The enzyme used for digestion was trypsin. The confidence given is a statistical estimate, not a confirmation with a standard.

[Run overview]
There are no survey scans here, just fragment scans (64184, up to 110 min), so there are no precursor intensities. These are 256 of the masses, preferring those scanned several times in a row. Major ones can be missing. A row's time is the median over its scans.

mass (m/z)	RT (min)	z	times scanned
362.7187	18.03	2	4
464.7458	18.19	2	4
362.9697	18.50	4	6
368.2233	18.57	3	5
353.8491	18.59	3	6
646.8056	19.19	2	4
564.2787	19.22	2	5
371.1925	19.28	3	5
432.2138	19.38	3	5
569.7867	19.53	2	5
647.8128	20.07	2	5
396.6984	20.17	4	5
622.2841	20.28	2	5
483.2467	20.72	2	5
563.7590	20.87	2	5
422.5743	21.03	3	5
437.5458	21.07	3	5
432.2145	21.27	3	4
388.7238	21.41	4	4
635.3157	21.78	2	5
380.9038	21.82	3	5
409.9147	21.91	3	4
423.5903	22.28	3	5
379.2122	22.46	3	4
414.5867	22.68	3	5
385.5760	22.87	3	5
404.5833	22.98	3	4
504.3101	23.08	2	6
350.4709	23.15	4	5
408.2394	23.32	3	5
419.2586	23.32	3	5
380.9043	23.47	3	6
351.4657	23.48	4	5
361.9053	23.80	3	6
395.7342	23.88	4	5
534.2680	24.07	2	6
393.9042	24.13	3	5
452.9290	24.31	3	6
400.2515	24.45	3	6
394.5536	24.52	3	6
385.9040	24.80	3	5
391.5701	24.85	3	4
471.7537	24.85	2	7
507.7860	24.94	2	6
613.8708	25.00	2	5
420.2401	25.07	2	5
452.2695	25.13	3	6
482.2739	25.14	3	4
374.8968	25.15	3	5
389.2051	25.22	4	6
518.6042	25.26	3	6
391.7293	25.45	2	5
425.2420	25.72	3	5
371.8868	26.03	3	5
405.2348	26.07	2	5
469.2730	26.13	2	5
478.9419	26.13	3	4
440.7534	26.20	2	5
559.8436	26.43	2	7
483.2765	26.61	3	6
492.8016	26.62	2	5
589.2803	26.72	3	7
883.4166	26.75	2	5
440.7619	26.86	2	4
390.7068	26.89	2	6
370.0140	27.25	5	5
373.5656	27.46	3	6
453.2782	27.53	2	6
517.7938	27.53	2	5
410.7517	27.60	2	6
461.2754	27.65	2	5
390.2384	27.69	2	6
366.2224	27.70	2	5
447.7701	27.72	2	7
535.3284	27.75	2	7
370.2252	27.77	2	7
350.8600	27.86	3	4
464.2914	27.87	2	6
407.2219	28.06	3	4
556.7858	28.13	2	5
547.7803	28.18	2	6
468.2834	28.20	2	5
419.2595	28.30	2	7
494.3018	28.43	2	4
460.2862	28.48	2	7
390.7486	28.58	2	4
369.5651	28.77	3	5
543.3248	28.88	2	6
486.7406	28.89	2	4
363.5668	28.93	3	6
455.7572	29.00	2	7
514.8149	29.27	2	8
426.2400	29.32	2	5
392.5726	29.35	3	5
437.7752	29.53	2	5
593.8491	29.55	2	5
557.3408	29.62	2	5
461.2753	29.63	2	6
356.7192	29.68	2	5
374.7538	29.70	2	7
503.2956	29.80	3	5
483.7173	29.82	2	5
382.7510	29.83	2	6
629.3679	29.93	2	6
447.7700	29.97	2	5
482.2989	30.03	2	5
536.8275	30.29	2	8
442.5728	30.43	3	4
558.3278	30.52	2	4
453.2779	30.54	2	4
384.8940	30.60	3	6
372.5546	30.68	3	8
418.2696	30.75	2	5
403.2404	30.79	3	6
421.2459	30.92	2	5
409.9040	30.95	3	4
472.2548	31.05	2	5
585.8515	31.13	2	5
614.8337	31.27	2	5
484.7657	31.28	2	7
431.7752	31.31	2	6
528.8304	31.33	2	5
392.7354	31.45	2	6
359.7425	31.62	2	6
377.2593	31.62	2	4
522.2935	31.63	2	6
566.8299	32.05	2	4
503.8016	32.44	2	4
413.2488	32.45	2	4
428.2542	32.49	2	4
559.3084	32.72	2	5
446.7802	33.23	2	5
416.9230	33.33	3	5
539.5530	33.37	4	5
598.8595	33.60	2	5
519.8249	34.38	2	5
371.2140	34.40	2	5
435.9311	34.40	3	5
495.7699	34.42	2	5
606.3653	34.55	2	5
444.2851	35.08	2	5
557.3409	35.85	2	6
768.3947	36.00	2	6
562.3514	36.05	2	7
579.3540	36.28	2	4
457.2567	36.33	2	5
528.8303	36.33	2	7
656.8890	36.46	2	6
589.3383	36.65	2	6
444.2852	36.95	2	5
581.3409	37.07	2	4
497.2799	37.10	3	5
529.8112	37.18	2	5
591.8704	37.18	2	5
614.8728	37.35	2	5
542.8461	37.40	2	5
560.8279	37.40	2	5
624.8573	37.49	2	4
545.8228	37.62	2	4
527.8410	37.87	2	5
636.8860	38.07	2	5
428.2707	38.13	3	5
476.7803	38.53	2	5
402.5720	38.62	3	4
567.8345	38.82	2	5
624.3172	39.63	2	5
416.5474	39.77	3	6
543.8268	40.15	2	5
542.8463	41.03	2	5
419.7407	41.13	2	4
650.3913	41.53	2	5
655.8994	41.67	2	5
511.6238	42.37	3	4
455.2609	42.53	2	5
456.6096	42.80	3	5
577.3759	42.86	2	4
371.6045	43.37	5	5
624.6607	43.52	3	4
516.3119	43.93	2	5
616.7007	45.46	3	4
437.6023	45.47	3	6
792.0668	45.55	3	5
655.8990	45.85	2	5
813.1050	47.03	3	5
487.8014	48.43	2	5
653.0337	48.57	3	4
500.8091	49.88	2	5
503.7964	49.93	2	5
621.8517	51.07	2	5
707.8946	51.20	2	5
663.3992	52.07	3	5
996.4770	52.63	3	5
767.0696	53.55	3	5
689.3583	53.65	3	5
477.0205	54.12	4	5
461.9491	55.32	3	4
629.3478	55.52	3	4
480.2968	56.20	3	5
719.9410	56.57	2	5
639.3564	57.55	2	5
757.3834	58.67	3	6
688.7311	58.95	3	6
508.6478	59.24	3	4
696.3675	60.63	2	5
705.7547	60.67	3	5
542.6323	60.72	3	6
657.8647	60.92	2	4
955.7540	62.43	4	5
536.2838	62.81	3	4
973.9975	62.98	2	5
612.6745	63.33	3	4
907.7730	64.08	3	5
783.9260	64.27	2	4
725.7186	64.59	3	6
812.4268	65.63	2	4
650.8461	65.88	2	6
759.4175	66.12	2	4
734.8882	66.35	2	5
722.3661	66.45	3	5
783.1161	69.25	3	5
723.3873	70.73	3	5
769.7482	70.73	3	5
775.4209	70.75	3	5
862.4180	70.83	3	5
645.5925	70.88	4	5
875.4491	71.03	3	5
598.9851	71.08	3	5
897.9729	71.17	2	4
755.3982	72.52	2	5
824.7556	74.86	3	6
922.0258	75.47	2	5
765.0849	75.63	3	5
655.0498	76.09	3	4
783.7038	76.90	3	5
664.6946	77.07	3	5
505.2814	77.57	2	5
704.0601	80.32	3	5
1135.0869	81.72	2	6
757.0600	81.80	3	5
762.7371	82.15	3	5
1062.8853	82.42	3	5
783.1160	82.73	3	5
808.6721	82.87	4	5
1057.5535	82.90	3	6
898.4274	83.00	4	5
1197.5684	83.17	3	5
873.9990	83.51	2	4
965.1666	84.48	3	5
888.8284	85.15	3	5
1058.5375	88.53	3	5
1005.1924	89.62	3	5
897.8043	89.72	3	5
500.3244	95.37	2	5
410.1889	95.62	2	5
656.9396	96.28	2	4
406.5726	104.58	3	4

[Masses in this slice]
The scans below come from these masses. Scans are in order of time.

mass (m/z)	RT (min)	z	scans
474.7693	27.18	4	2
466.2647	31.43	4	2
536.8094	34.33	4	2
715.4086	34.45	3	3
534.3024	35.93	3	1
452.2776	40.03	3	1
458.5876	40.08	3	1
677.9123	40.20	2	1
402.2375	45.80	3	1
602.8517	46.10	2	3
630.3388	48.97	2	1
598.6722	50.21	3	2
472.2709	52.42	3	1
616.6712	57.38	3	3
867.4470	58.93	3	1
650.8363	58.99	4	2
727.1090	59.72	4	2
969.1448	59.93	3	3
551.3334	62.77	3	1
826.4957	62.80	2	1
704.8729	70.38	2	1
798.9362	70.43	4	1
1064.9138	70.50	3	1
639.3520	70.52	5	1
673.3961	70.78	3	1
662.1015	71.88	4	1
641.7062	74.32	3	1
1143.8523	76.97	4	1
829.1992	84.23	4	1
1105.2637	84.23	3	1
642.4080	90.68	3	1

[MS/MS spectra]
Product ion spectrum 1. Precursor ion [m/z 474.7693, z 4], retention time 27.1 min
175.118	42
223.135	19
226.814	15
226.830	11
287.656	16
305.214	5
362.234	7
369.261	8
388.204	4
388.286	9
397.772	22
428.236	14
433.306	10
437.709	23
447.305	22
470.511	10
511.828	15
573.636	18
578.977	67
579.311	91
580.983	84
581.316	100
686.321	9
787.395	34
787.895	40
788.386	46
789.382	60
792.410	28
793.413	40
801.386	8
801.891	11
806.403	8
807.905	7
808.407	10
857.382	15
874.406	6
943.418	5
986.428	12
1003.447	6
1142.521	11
Assigned peaks: y1 (175.118) | y3++ (223.135) | y4++ (287.656) | intact tag (305.214) | b1++ (369.261) | b2++ (397.772) | y3-NH3 (428.236) | y7++ (437.709) | b3++ (447.305) | prec-NH3++++ (470.511) | b4++ (511.828) | y5-NH3 (686.321) | y7-NH3 (857.382) | y7 (874.406) | y8-NH3 (986.428) | y8 (1003.447) | y10-NH3 (1142.521)
Leading candidate: [TMTpro]-K[TMTpro]GVEGNEENRR
Probability: 99%

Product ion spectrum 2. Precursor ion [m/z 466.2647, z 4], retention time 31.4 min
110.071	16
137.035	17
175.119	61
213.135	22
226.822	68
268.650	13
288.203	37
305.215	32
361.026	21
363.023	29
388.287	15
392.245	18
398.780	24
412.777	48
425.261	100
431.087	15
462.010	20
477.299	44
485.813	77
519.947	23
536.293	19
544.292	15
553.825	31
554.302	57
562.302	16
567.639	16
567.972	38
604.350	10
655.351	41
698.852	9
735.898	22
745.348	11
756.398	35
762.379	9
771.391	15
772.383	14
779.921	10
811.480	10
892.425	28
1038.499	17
Assigned peaks: imm H (110.071) | y1 (175.119) | y3++ (213.135) | y4-H2O++ (268.650) | y2 (288.203) | intact tag (305.215) | b1 (392.245) | b2++ (412.777) | y3 (425.261) | prec-NH3++++ (462.010) | b3++ (477.299) | y4-H2O (536.293) | b4++ (553.825) | y4 (554.302) | b5++ (604.350) | y5 (655.351) | y9++ (735.898) | y6 (756.398) | y7-NH3 (892.425) | y8 (1038.499)
Leading candidate: [TMTpro]-SK[TMTpro]EH[Oxidation]TTEHLR
Probability: 90%

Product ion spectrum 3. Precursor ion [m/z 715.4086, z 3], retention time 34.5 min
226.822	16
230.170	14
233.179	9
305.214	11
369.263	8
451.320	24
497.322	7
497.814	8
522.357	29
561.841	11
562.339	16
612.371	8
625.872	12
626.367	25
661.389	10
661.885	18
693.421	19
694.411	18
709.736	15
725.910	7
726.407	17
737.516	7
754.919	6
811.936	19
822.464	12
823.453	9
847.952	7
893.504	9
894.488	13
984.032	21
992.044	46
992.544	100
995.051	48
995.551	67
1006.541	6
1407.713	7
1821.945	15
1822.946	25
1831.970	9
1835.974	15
Assigned peaks: intact tag (305.214) | b1++ (369.263) | y1 (451.320) | b3++ (497.814) | y2 (522.357) | b4++ (562.339) | b5++ (626.367) | b6++ (661.885) | y4 (693.421) | prec-NH3+++ (709.736) | b7++ (726.407) | b1 (737.516) | b8++ (754.919) | b9++ (811.936) | y5 (822.464) | y6 (893.504) | y10 (1407.713)
Leading candidate: [TMTpro]-K[TMTpro]QQ[Deamidated]EQAEGNAK[TMTpro]
Probability: 35%
Other contenders: [TMTpro]-K[TMTpro]Q[Deamidated]QEQAEGNAK[TMTpro], probability 30%; [TMTpro]-K[TMTpro]QQEQ[Deamidated]AEGNAK[TMTpro], probability 25%
Localization is not certain.

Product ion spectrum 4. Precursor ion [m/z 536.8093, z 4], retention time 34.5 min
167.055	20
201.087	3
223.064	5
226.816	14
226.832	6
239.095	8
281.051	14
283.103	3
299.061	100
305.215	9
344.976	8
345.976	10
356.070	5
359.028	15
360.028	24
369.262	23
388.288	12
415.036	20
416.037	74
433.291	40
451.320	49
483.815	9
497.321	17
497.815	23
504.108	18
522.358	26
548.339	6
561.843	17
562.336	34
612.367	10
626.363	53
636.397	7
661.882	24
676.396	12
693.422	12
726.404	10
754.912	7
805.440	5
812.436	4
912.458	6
Assigned peaks: intact tag (305.215) | b1++ (369.262) | b2++ (433.291) | y1 (451.320) | b3++ (497.321) | y2 (522.358) | b4++ (561.843) | b5++ (626.363) | y3 (636.397) | b6++ (661.882) | y4-NH3 (676.396) | y4 (693.422) | b7++ (726.404) | b8++ (754.912) | y5-NH3 (805.440)
Leading candidate: [TMTpro]-K[TMTpro]QQEQ[Deamidated]AEGNAK[TMTpro]
Probability: 60%
Other contenders: [TMTpro]-K[TMTpro]QQ[Deamidated]EQAEGNAK[TMTpro], probability 35%
Localization is not certain.

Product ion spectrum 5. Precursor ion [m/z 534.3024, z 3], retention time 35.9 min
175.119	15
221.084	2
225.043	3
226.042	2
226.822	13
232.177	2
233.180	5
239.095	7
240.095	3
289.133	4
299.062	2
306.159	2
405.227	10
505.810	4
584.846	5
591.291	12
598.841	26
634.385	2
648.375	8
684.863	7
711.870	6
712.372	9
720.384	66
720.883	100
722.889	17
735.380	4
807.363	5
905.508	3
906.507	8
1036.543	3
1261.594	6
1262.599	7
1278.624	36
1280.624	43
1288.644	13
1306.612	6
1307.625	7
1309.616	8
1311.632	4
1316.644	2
Assigned peaks: y1 (175.119) | y2-NH3 (289.133) | y2 (306.159) | y3 (405.227) | b4++ (505.810) | y5 (591.291) | b6++ (598.841) | b7++ (648.375) | y7 (807.363)
Leading candidate: [TMTpro]-GK[TMTpro]SEGEVMR
Probability: 99%

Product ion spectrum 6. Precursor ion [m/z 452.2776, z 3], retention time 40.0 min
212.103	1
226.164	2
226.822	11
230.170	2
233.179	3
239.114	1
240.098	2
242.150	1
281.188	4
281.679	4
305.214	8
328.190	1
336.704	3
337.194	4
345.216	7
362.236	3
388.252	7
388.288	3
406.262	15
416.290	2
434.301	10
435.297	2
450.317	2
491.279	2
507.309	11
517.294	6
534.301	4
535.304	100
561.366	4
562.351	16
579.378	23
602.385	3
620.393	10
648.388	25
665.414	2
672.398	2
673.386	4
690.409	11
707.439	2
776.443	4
Assigned peaks: y1++ (226.164) | LGA internal (242.150) | y2-NH3++ (281.679) | intact tag (305.214) | b1 (406.262) | a2 (507.309) | b2-H2O (517.294) | b2 (535.304) | y2-H2O (561.366) | y2-NH3 (562.351) | y2 (579.378) | a3 (620.393) | b3 (648.388) | y4-NH3 (690.409) | y4 (707.439) | b5 (776.443)
Leading candidate: [TMTpro]-TELGAQK[TMTpro]
Probability: 95%

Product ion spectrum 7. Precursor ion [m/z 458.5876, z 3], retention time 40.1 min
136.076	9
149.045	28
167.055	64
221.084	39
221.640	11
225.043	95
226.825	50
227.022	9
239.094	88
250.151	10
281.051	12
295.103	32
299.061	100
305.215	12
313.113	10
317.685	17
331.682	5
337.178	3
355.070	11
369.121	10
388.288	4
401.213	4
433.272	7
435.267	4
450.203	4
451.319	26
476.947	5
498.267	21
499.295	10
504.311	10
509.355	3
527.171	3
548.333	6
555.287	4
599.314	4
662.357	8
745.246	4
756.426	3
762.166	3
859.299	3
Assigned peaks: imm Y (136.076) | b1++ (221.640) | b2++ (250.151) | intact tag (305.215) | b3++ (331.682) | y3 (401.213) | y4 (498.267) | b2 (499.295) | y5 (599.314) | b3 (662.357)
Leading candidate: [TMTpro]-HGYLTPPER
Probability: 90%

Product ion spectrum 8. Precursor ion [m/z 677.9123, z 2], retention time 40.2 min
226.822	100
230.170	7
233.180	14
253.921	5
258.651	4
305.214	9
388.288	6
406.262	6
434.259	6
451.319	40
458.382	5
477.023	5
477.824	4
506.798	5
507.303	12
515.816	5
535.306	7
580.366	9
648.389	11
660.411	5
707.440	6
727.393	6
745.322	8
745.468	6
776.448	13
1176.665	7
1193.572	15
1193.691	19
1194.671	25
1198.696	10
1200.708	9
The same neutral mass as scan 6, in a different charge state and at about the same time. Recurring here: scan 6's b1, b2, b3, b5 and y4.
Assigned peaks: intact tag (305.214) | b1 (406.262) | y1 (451.319) | a2 (507.303) | b2 (535.306) | b3 (648.389) | y4 (707.440) | b5 (776.448)
Leading candidate: [TMTpro]-TELGAQK[TMTpro]
Probability: 95%

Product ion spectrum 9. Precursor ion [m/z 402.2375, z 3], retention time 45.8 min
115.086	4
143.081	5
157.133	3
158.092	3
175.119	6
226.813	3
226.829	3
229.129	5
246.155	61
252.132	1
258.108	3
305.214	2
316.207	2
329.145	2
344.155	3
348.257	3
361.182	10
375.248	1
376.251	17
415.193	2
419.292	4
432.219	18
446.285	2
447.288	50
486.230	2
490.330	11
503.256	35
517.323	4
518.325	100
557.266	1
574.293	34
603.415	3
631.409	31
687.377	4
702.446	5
Assigned peaks: AA-CO internal (115.086) | AA internal (143.081) | y1-NH3 (158.092) | y1 (175.119) | y2-NH3 (229.129) | y2 (246.155) | y5++ (252.132) | AAD internal (258.108) | intact tag (305.214) | AAAD internal (329.145) | y3-NH3 (344.155) | a1 (348.257) | y3 (361.182) | b1 (376.251) | y4-NH3 (415.193) | a2 (419.292) | y4 (432.219) | b2 (447.288) | y5-NH3 (486.230) | a3 (490.330) | y5 (503.256) | b3 (518.325) | y6-NH3 (557.266) | y6 (574.293) | a4 (603.415) | b4 (631.409) | y7 (687.377) | b5 (702.446)
Leading candidate: [TMTpro]-AAALAAADAR
Probability: 99%

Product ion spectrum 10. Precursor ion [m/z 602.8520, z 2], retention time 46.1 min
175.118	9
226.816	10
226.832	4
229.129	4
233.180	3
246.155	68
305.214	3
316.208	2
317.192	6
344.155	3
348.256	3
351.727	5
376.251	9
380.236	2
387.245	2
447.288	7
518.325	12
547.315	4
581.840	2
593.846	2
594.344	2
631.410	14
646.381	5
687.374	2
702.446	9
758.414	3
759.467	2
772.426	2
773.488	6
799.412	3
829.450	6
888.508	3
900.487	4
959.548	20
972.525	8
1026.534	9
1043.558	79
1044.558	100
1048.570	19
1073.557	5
The same neutral mass as scan 9, at another charge and at about the same time. The peaks in common include scan 9's b1, b2, b3, b4, b5, y1, y2 and y7.
Assigned peaks: y1 (175.118) | y2-NH3 (229.129) | y2 (246.155) | intact tag (305.214) | y3-NH3 (344.155) | a1 (348.256) | b1 (376.251) | b2 (447.288) | b3 (518.325) | prec-H2O++ (593.846) | prec-NH3++ (594.344) | b4 (631.410) | y7 (687.374) | b5 (702.446) | y8 (758.414) | b6 (773.488) | y9 (829.450) | b8 (959.548)
Leading candidate: [TMTpro]-AAALAAADAR
Probability: 99%

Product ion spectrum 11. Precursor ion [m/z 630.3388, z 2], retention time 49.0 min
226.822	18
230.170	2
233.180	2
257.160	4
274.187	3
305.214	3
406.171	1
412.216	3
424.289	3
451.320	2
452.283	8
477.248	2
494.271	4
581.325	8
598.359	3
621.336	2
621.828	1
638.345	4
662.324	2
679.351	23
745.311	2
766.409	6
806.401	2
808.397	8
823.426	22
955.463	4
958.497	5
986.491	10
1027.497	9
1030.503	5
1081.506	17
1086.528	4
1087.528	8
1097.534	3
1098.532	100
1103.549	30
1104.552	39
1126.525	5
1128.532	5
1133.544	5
Assigned peaks: y2-NH3 (257.160) | y2 (274.187) | intact tag (305.214) | GQGY internal (406.171) | a1 (424.289) | b1 (452.283) | y4-NH3 (477.248) | y4 (494.271) | b2 (581.325) | prec-H2O++ (621.336) | prec-NH3++ (621.828) | b3 (638.345) | y6-NH3 (662.324) | y6 (679.351) | b4 (766.409) | b5-NH3 (806.401) | y7 (808.397) | b5 (823.426) | a6 (958.497) | b6 (986.491)
Leading candidate: [TMTpro]-FEGQGYVR
Probability: 99%

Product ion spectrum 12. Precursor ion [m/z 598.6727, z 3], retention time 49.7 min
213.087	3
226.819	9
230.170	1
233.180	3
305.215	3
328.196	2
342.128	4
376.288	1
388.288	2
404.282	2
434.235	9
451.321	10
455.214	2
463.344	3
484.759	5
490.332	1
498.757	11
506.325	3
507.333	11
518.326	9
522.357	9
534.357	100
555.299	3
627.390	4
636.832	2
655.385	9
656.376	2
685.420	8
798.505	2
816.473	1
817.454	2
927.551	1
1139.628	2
Assigned peaks: intact tag (305.215) | b3++ (328.196) | PN[Deamidated]E internal (342.128) | a1 (376.288) | b1 (404.282) | b5++ (434.235) | y1 (451.321) | PN[Deamidated]EL internal (455.214) | a2 (490.332) | b6++ (498.757) | b2 (518.326) | y2 (522.357) | b7++ (555.299) | a3 (627.390) | b8++ (636.832) | b3 (655.385) | y3 (685.420) | y4 (798.505) | y5 (927.551) | y7 (1139.628)
Leading candidate: [TMTpro]-VNHPN[Deamidated]ELYAK[TMTpro]
Probability: 98%

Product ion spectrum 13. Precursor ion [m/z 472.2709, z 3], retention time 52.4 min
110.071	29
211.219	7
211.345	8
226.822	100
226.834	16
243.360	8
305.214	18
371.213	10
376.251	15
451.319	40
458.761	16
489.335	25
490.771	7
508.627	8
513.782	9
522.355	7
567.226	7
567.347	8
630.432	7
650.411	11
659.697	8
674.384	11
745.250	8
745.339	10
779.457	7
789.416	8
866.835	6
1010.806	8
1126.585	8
Assigned peaks: imm H (110.071) | intact tag (305.214) | b4++ (371.213) | b1 (376.251) | b2 (489.335) | b7++ (513.782) | y6 (674.384) | y7 (789.416)
Leading candidate: [TMTpro]-AIHDVADLTR
Probability: 99%

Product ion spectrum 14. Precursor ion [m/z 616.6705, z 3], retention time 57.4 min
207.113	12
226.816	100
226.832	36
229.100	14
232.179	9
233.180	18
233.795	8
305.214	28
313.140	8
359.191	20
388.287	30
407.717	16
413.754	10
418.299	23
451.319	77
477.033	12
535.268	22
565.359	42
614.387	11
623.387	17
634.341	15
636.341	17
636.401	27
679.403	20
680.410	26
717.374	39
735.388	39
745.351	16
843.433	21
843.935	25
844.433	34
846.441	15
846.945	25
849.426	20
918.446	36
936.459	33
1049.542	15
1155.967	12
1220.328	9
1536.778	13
Assigned peaks: no ion series assigned
Leading candidate: not identified

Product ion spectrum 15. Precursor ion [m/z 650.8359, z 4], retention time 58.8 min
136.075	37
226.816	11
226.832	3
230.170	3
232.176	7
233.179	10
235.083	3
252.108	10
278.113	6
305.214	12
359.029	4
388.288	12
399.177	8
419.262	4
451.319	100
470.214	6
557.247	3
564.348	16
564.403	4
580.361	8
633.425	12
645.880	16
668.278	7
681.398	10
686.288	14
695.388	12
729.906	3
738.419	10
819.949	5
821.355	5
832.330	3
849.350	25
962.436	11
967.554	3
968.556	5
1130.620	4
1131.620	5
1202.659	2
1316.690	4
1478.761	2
Assigned peaks: imm Y (136.075) | b2-NH3 (235.083) | b2 (252.108) | YN internal (278.113) | intact tag (305.214) | b3 (399.177) | y1 (451.319) | b4 (470.214) | b5 (557.247) | y4++ (564.348) | y2 (580.361) | y5++ (645.880) | b6-H2O (668.278) | y6++ (681.398) | b6 (686.288) | y3 (695.388) | y7-NH3++ (729.906) | y7++ (738.419) | y8++ (819.949) | a7 (821.355) | b7-NH3 (832.330) | b7 (849.350) | b8 (962.436)
Leading candidate: NHFASEYIYNAYK[TMTpro]DEK[TMTpro]
Probability: 99%

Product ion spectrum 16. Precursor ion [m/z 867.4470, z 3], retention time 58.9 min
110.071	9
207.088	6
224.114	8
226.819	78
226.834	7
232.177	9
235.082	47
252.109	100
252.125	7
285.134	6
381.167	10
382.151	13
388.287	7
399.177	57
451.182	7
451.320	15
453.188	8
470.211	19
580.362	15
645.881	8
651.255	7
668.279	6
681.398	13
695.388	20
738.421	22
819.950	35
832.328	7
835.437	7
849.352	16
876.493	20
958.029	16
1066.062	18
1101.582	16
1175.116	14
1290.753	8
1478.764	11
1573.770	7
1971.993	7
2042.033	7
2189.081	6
The same neutral mass as scan 15, in a different charge state and at about the same time. Shared peaks include scan 15's b7, y1, y2, y3, y5++, y6++, y7++ and y8++.
Assigned peaks: imm H (110.071) | a2 (224.114) | b2-NH3 (235.082) | b2 (252.109) | HF internal (285.134) | b3-H2O (381.167) | b3-NH3 (382.151) | b3 (399.177) | ASEY internal (451.182) | y1 (451.320) | b4-NH3 (453.188) | b4 (470.211) | y2 (580.362) | y5++ (645.881) | b6-H2O (668.279) | y6++ (681.398) | y3 (695.388) | y7++ (738.421) | y8++ (819.950) | b7-NH3 (832.328) | b7 (849.352) | y9++ (876.493) | y10++ (958.029) | y12++ (1066.062) | y13++ (1101.582) | y14++ (1175.116) | y5 (1290.753)
Leading candidate: NHFASEYIYNAYK[TMTpro]DEK[TMTpro]
Probability: 99%

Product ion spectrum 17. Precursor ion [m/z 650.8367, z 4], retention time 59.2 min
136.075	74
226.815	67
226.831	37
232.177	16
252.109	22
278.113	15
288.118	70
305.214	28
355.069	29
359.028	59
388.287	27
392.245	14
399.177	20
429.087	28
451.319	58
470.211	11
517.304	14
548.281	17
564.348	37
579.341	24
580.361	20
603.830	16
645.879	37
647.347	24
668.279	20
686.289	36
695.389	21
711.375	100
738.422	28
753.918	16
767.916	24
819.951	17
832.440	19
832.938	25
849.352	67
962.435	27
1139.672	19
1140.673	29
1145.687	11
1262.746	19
Same neutral mass as scan 16, in a different charge state and at about the same time. The peaks in common include that scan's b4, b7, y1, y2, y3, y5++, y7++ and y8++.
Assigned peaks: imm Y (136.075) | b2 (252.109) | ASE internal (288.118) | intact tag (305.214) | b3 (399.177) | y1 (451.319) | b4 (470.211) | y4++ (564.348) | y2 (580.361) | y5++ (645.879) | b6-H2O (668.279) | b6 (686.289) | y3 (695.389) | y7++ (738.422) | y8++ (819.951) | b7 (849.352) | b8 (962.435)
Leading candidate: NHFASEYIYNAYK[TMTpro]DEK[TMTpro]
Probability: 99%

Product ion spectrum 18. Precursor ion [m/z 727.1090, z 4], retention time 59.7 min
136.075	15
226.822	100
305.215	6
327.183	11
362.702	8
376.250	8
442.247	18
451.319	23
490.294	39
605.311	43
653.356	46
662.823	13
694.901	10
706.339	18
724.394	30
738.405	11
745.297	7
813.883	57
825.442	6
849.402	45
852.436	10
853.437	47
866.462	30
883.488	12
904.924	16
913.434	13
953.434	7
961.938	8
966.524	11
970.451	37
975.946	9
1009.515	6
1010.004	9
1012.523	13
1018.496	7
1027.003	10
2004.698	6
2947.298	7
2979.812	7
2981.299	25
Assigned peaks: imm Y (136.075) | intact tag (305.215) | b1 (376.250) | y7++ (442.247) | b2 (490.294) | y9++ (605.311) | b3 (653.356) | y10++ (662.823) | y11++ (706.339) | b4 (724.394) | y13++ (813.883) | a5 (825.442) | y14++ (849.402) | b5 (853.437) | y7-NH3 (866.462) | y7 (883.488) | y15-NH3++ (904.924) | y15++ (913.434) | y16-NH3++ (961.938) | b6 (966.524) | y16++ (970.451) | y17++ (1027.003)
Leading candidate: [TMTpro]-ANYAELNQASQSDYYPPNRPFR
Probability: 99%

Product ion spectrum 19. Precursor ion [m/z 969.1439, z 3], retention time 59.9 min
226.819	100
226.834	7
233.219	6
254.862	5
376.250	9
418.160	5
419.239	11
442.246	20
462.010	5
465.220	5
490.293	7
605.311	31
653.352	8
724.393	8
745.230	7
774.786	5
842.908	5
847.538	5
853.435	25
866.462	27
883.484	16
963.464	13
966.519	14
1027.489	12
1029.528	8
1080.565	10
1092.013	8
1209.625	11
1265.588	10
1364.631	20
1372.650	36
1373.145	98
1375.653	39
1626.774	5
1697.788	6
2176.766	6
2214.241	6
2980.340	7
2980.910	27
Same neutral mass as scan 18, in a different charge state and at about the same time. The peaks in common include that scan's b2, b3, b4, b5, b6, y7, y7++ and y9++.
Assigned peaks: b1 (376.250) | y3 (419.239) | y7++ (442.246) | b2 (490.293) | y9++ (605.311) | b3 (653.352) | b4 (724.393) | b5 (853.435) | y7-NH3 (866.462) | y7 (883.484) | prec-NH3+++ (963.464) | b6 (966.519) | y8-NH3 (1029.528) | b7 (1080.565) | y9 (1209.625) | y21++ (1265.588) | y13 (1626.774) | y14 (1697.788)
Leading candidate: [TMTpro]-ANYAELNQASQSDYYPPNRPFR
Probability: 99%

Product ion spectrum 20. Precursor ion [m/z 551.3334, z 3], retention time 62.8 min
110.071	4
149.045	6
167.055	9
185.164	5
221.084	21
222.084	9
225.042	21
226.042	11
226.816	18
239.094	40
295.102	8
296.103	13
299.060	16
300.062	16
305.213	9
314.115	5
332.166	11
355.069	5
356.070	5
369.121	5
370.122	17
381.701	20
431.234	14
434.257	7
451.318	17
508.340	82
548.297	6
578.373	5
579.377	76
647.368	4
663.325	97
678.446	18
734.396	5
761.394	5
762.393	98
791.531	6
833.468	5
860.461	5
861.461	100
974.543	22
Assigned peaks: intact tag (305.213) | b1 (434.257) | y1 (451.318) | y2 (508.340) | b2 (548.297) | y3 (579.377) | b3 (663.325) | y4 (678.446) | a4 (734.396) | b4 (762.393) | y5 (791.531) | a5 (833.468) | b5 (861.461) | b6 (974.543)
Leading candidate: [TMTpro]-ENDVVLVAGK[TMTpro]
Probability: 99%

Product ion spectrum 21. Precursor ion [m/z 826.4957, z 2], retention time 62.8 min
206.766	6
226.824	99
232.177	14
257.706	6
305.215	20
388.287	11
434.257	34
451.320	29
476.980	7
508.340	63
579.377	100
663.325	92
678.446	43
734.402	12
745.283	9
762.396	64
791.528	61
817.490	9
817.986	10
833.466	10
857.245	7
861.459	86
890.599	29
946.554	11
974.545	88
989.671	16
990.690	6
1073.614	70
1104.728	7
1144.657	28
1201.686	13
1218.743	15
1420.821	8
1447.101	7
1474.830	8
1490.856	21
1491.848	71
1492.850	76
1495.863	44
Same neutral mass as scan 20, at another charge and at about the same time. Shared peaks include that scan's b4, b5, b6, y1, y2, y3, y4 and y5.
Assigned peaks: intact tag (305.215) | b1 (434.257) | y1 (451.320) | y2 (508.340) | y3 (579.377) | b3 (663.325) | y4 (678.446) | a4 (734.402) | b4 (762.396) | y5 (791.528) | prec-H2O++ (817.490) | prec-NH3++ (817.986) | a5 (833.466) | b5 (861.459) | y6 (890.599) | a6 (946.554) | b6 (974.545) | y7 (989.671) | b7 (1073.614) | b8 (1144.657) | b9 (1201.686) | y9 (1218.743)
Leading candidate: [TMTpro]-ENDVVLVAGK[TMTpro]
Probability: 99%

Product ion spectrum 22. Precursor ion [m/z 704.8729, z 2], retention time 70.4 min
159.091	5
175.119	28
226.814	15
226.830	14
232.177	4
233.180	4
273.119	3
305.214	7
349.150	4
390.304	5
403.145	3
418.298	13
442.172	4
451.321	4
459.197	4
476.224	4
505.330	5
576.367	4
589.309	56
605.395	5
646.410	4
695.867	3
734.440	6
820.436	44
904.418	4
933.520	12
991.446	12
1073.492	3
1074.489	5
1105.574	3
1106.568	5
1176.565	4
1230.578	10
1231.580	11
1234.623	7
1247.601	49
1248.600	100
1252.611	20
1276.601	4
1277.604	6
Assigned peaks: imm W (159.091) | y1 (175.119) | y2-NH3 (273.119) | intact tag (305.214) | a1 (390.304) | SAED internal (403.145) | b1 (418.298) | y3-NH3 (459.197) | y3 (476.224) | b2 (505.330) | b3 (576.367) | y4 (589.309) | prec-H2O++ (695.867) | b5 (820.436) | y7 (904.418) | b6 (933.520) | y8 (991.446) | b8 (1234.623)
Leading candidate: [TMTpro]-LSAEDIWDR
Probability: 99%

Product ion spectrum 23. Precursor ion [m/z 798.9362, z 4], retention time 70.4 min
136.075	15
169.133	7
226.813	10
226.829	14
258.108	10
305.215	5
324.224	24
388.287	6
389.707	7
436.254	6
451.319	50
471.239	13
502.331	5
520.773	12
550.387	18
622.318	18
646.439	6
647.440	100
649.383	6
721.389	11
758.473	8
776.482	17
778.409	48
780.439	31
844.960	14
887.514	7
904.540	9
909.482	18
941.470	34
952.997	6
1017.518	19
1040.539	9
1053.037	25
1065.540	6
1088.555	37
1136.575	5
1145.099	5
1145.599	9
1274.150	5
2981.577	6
Assigned peaks: imm Y (136.075) | QE internal (258.108) | intact tag (305.215) | y3++ (324.224) | b1 (436.254) | y1 (451.319) | y2 (550.387) | b3 (622.318) | y3 (647.440) | SK[TMTpro]E internal (649.383) | b4 (721.389) | y4-H2O (758.473) | y4 (776.482) | b5 (778.409) | b9++ (780.439) | b10++ (844.960) | y5-NH3 (887.514) | y5 (904.540) | b11++ (909.482) | b6 (941.470) | b12++ (952.997) | b13++ (1017.518) | b7 (1040.539) | b14++ (1053.037) | b15++ (1088.555) | b16-NH3++ (1136.575) | b16++ (1145.099) | b16++ 13C (1145.599)
Leading candidate: [TMTpro]-MADVGYVSK[TMTpro]EESEAAIQEPVK[TMTpro]
Probability: 99%

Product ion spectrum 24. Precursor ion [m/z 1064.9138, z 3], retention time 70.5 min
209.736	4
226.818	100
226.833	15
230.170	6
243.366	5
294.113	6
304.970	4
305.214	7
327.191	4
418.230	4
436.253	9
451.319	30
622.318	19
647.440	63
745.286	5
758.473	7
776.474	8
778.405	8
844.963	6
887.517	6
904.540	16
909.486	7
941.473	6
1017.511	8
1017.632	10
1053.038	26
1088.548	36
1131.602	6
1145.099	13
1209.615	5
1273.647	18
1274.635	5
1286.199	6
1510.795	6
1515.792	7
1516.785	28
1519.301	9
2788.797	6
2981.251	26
Same neutral mass as scan 23, in a different charge state and at about the same time. Recurring here: that scan's b13++, b14++, b15++, b16++, y1, y3, y4 and y5.
Assigned peaks: intact tag (305.214) | b1 (436.253) | y1 (451.319) | b3 (622.318) | y3 (647.440) | y4-H2O (758.473) | y4 (776.474) | b5 (778.405) | b10++ (844.963) | y5-NH3 (887.517) | y5 (904.540) | b11++ (909.486) | b6 (941.473) | b13++ (1017.511) | y6 (1017.632) | b14++ (1053.038) | b15++ (1088.548) | b16++ (1145.099) | b18++ (1273.647) | y18++ (1286.199)
Leading candidate: [TMTpro]-MADVGYVSK[TMTpro]EESEAAIQEPVK[TMTpro]
Probability: 99%

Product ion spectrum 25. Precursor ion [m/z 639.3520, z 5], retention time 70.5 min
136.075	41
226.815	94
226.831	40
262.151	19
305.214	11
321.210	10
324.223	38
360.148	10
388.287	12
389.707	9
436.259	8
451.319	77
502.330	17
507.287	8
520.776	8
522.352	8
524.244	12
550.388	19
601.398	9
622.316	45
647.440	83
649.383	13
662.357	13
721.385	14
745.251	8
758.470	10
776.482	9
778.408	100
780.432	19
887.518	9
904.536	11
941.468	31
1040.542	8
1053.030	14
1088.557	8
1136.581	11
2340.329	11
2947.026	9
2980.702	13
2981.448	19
Same neutral mass as scan 24, at another charge and at about the same time. The peaks in common include scan 24's b5, b6, b14++, b15++, y1, y3, y4 and y5.
Assigned peaks: imm Y (136.075) | intact tag (305.214) | y3++ (324.223) | b1 (436.259) | y1 (451.319) | b2 (507.287) | y2 (550.388) | b3 (622.316) | y3 (647.440) | SK[TMTpro]E internal (649.383) | b4 (721.385) | y4-H2O (758.470) | y4 (776.482) | b5 (778.408) | b9++ (780.432) | y5-NH3 (887.518) | y5 (904.536) | b6 (941.468) | b7 (1040.542) | b14++ (1053.030) | b15++ (1088.557) | b16-NH3++ (1136.581)
Leading candidate: [TMTpro]-MADVGYVSK[TMTpro]EESEAAIQEPVK[TMTpro]
Probability: 99%

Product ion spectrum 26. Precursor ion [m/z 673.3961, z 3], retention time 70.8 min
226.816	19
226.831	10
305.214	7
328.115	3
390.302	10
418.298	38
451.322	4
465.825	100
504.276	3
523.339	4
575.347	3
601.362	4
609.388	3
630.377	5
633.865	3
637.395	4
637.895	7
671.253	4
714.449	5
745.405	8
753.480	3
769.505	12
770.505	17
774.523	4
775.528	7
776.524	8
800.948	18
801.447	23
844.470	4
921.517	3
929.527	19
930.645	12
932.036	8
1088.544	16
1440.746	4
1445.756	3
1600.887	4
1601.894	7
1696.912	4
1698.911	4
Assigned peaks: intact tag (305.214) | PDD internal (328.115) | a1 (390.302) | b1 (418.298) | y5++ (465.825) | y6++ (523.339) | b3 (630.377) | y8++ (637.395) | PDDVED internal (671.253) | b4 (745.405) | y11++ (800.948) | y11++ 13C (801.447) | b5 (844.470) | y5 (930.645) | b7 (1088.544) | y11 (1600.887) | y11 13C (1601.894)
Leading candidate: [TMTpro]-LPDDVEDPLIK[TMTpro]R
Probability: 99%

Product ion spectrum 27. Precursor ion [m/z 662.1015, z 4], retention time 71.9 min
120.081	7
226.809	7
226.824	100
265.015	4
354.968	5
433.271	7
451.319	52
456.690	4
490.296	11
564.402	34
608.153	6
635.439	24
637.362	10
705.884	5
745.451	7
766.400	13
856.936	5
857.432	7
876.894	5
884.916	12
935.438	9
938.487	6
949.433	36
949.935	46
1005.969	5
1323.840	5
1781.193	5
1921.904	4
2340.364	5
Assigned peaks: imm F (120.081) | b1 (433.271) | y1 (451.319) | b2 (490.296) | y2 (564.402) | y3 (635.439) | b3 (637.362) | b4 (766.400) | b13++ (884.916) | b14++ (949.433) | b14++ 13C (949.935) | b15++ (1005.969)
Leading candidate: [TMTpro]-QGFENSGDLRDMNELALK[TMTpro]
Probability: 99%

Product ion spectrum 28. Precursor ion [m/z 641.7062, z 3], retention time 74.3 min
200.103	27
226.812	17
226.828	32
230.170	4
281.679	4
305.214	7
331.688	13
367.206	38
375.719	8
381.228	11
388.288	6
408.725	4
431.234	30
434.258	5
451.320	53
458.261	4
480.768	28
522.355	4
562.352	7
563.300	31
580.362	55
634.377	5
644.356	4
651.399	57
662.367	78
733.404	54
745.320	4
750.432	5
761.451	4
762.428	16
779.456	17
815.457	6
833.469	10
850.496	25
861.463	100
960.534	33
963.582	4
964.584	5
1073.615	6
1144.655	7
Assigned peaks: AQ internal (200.103) | y2-H2O++ (281.679) | intact tag (305.214) | y4-H2O++ (381.228) | b1 (434.258) | y1 (451.320) | y2-H2O (562.352) | b2 (563.300) | y2 (580.362) | a3 (634.377) | b3-H2O (644.356) | y3 (651.399) | b3 (662.367) | b4 (733.404) | y4-H2O (761.451) | y4-NH3 (762.428) | y4 (779.456) | y5-NH3 (833.469) | y5 (850.496) | b5 (861.463) | b6 (960.534) | y6 (963.582) | b7 (1073.615) | b8 (1144.655)
Leading candidate: [TMTpro]-EEVAQVLAQAEK[TMTpro]
Probability: 99%

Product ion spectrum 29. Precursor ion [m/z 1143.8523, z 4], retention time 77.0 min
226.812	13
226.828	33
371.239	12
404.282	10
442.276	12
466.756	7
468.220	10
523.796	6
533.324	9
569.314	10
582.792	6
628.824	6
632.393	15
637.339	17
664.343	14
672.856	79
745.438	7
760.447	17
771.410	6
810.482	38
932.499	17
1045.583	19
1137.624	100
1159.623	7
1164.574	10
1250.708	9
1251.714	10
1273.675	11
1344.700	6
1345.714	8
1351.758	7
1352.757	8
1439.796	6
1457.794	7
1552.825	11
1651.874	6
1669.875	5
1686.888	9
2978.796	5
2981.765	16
Assigned peaks: y3 (371.239) | b1 (404.282) | y4 (442.276) | QPQN internal (468.220) | b2 (533.324) | y11++ (569.314) | b3 (632.393) | b4 (760.447) | y8 (810.482) | b6 (932.499) | b7 (1045.583) | y11 (1137.624) | b8 (1159.623) | y12 (1250.708) | y12 13C (1251.714) | b9 (1273.675) | b10 (1344.700) | b10 13C (1345.714) | y13 (1351.758) | y13 13C (1352.757) | b11 (1457.794) | y15 (1552.825) | b13-NH3 (1669.875) | b13 (1686.888)
Leading candidate: [TMTpro]-VEVQGDLNNALTQPQNQQQLNNVAVNSTLPTEPATVAPVR
Probability: 90%

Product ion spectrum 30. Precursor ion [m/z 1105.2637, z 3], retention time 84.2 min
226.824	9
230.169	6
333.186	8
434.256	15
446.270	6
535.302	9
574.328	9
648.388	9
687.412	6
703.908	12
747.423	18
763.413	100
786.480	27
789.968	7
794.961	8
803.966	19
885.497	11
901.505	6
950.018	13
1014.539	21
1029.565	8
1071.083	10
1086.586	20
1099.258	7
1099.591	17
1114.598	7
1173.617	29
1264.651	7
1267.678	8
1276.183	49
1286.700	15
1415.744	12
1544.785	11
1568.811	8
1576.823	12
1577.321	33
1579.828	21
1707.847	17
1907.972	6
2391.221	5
Assigned peaks: y3 (333.186) | b1 (434.256) | y4 (446.270) | b2 (535.302) | y5 (574.328) | b3 (648.388) | y6 (687.412) | b7++ (703.908) | b8++ (747.423) | b4 (763.413) | y7 (786.480) | b9-H2O++ (794.961) | b9++ (803.966) | b10++ (885.497) | y8 (901.505) | b11++ (950.018) | b12++ (1014.539) | y10 (1029.565) | b13++ (1071.083) | y11 (1086.586) | prec-H2O+++ (1099.258) | prec-NH3+++ (1099.591) | b14++ (1114.598) | y12 (1173.617) | b18++ (1264.651) | y21-NH3++ (1267.678) | y21++ (1276.183) | y13 (1286.700) | y14 (1415.744) | y15 (1544.785) | y16 (1707.847) | y18 (1907.972)
Leading candidate: [TMTpro]-ETLDPNK[TMTpro]SIYEELSGGADVIQLGTR
Probability: 99%

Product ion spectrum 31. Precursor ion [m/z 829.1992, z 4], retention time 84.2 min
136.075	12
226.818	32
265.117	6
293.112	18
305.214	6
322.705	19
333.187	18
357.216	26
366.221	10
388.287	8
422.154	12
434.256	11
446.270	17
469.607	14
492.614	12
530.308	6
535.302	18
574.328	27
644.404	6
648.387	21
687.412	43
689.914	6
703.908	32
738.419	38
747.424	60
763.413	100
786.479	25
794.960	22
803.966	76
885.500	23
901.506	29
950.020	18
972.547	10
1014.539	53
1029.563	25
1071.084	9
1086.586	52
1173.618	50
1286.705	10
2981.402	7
The same neutral mass as scan 30, at another charge and at about the same time. Shared peaks include scan 30's y5, y6, y7, y8, y10, y11, y12 and y13.
Assigned peaks: imm Y (136.075) | YE-CO internal (265.117) | YE internal (293.112) | intact tag (305.214) | y3 (333.187) | YEE internal (422.154) | b1 (434.256) | y4 (446.270) | b2 (535.302) | y5 (574.328) | PNK[TMTpro] internal (644.404) | b3 (648.387) | y6 (687.412) | b7++ (703.908) | b8-H2O++ (738.419) | b8++ (747.424) | b4 (763.413) | y7 (786.479) | b9-H2O++ (794.960) | b9++ (803.966) | b10++ (885.500) | y8 (901.506) | b11++ (950.020) | y9 (972.547) | b12++ (1014.539) | y10 (1029.563) | b13++ (1071.084) | y11 (1086.586) | y12 (1173.618) | y13 (1286.705)
Leading candidate: [TMTpro]-ETLDPNK[TMTpro]SIYEELSGGADVIQLGTR
Probability: 99%

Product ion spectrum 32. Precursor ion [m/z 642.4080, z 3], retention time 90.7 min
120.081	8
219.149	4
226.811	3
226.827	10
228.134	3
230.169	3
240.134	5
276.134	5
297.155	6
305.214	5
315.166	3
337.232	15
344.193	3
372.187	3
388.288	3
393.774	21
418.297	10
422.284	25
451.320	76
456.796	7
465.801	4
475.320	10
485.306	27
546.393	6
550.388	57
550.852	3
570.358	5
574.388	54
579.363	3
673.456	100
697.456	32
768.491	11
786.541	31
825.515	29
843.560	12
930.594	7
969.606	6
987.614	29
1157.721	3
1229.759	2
Assigned peaks: imm F (120.081) | GLG internal (228.134) | GAF internal (276.134) | intact tag (305.214) | LGSG internal (315.166) | b1 (418.297) | y1 (451.320) | b2 (475.320) | a3 (546.393) | y2 (550.388) | b3 (574.388) | b4 (673.456) | y3 (697.456) | y4 (768.491) | b5 (786.541) | y5 (825.515) | b6 (843.560) | b7 (930.594) | b8-H2O (969.606) | b8 (987.614) | b10 (1157.721)
Leading candidate: [TMTpro]-IGVVLGSGLGAFVK[TMTpro]
Probability: 99%

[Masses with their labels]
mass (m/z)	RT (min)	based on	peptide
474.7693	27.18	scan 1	[TMTpro]-K[TMTpro]GVEGNEENRR
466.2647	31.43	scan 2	[TMTpro]-SK[TMTpro]EH[Oxidation]TTEHLR
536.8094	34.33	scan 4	[TMTpro]-K[TMTpro]QQEQ[Deamidated]AEGNAK[TMTpro] (site uncertain)
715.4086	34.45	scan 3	[TMTpro]-K[TMTpro]QQ[Deamidated]EQAEGNAK[TMTpro] (site uncertain)
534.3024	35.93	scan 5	[TMTpro]-GK[TMTpro]SEGEVMR
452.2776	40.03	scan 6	[TMTpro]-TELGAQK[TMTpro]
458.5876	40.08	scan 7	[TMTpro]-HGYLTPPER
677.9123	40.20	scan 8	[TMTpro]-TELGAQK[TMTpro]
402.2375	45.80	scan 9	[TMTpro]-AAALAAADAR
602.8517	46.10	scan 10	[TMTpro]-AAALAAADAR
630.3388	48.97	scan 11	[TMTpro]-FEGQGYVR
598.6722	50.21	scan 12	[TMTpro]-VNHPN[Deamidated]ELYAK[TMTpro]
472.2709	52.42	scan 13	[TMTpro]-AIHDVADLTR
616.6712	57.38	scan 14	not assigned
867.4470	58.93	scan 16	NHFASEYIYNAYK[TMTpro]DEK[TMTpro]
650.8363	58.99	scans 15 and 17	NHFASEYIYNAYK[TMTpro]DEK[TMTpro]
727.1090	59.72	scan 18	[TMTpro]-ANYAELNQASQSDYYPPNRPFR
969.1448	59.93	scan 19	[TMTpro]-ANYAELNQASQSDYYPPNRPFR
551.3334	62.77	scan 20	[TMTpro]-ENDVVLVAGK[TMTpro]
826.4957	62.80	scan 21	[TMTpro]-ENDVVLVAGK[TMTpro]
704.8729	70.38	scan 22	[TMTpro]-LSAEDIWDR
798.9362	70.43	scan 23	[TMTpro]-MADVGYVSK[TMTpro]EESEAAIQEPVK[TMTpro]
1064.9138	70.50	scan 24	[TMTpro]-MADVGYVSK[TMTpro]EESEAAIQEPVK[TMTpro]
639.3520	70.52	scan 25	[TMTpro]-MADVGYVSK[TMTpro]EESEAAIQEPVK[TMTpro]
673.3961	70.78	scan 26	[TMTpro]-LPDDVEDPLIK[TMTpro]R
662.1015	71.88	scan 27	[TMTpro]-QGFENSGDLRDMNELALK[TMTpro]
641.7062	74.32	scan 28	[TMTpro]-EEVAQVLAQAEK[TMTpro]
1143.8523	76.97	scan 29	[TMTpro]-VEVQGDLNNALTQPQNQQQLNNVAVNSTLPTEPATVAPVR
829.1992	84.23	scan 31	[TMTpro]-ETLDPNK[TMTpro]SIYEELSGGADVIQLGTR
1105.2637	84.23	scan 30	[TMTpro]-ETLDPNK[TMTpro]SIYEELSGGADVIQLGTR
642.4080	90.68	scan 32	[TMTpro]-IGVVLGSGLGAFVK[TMTpro]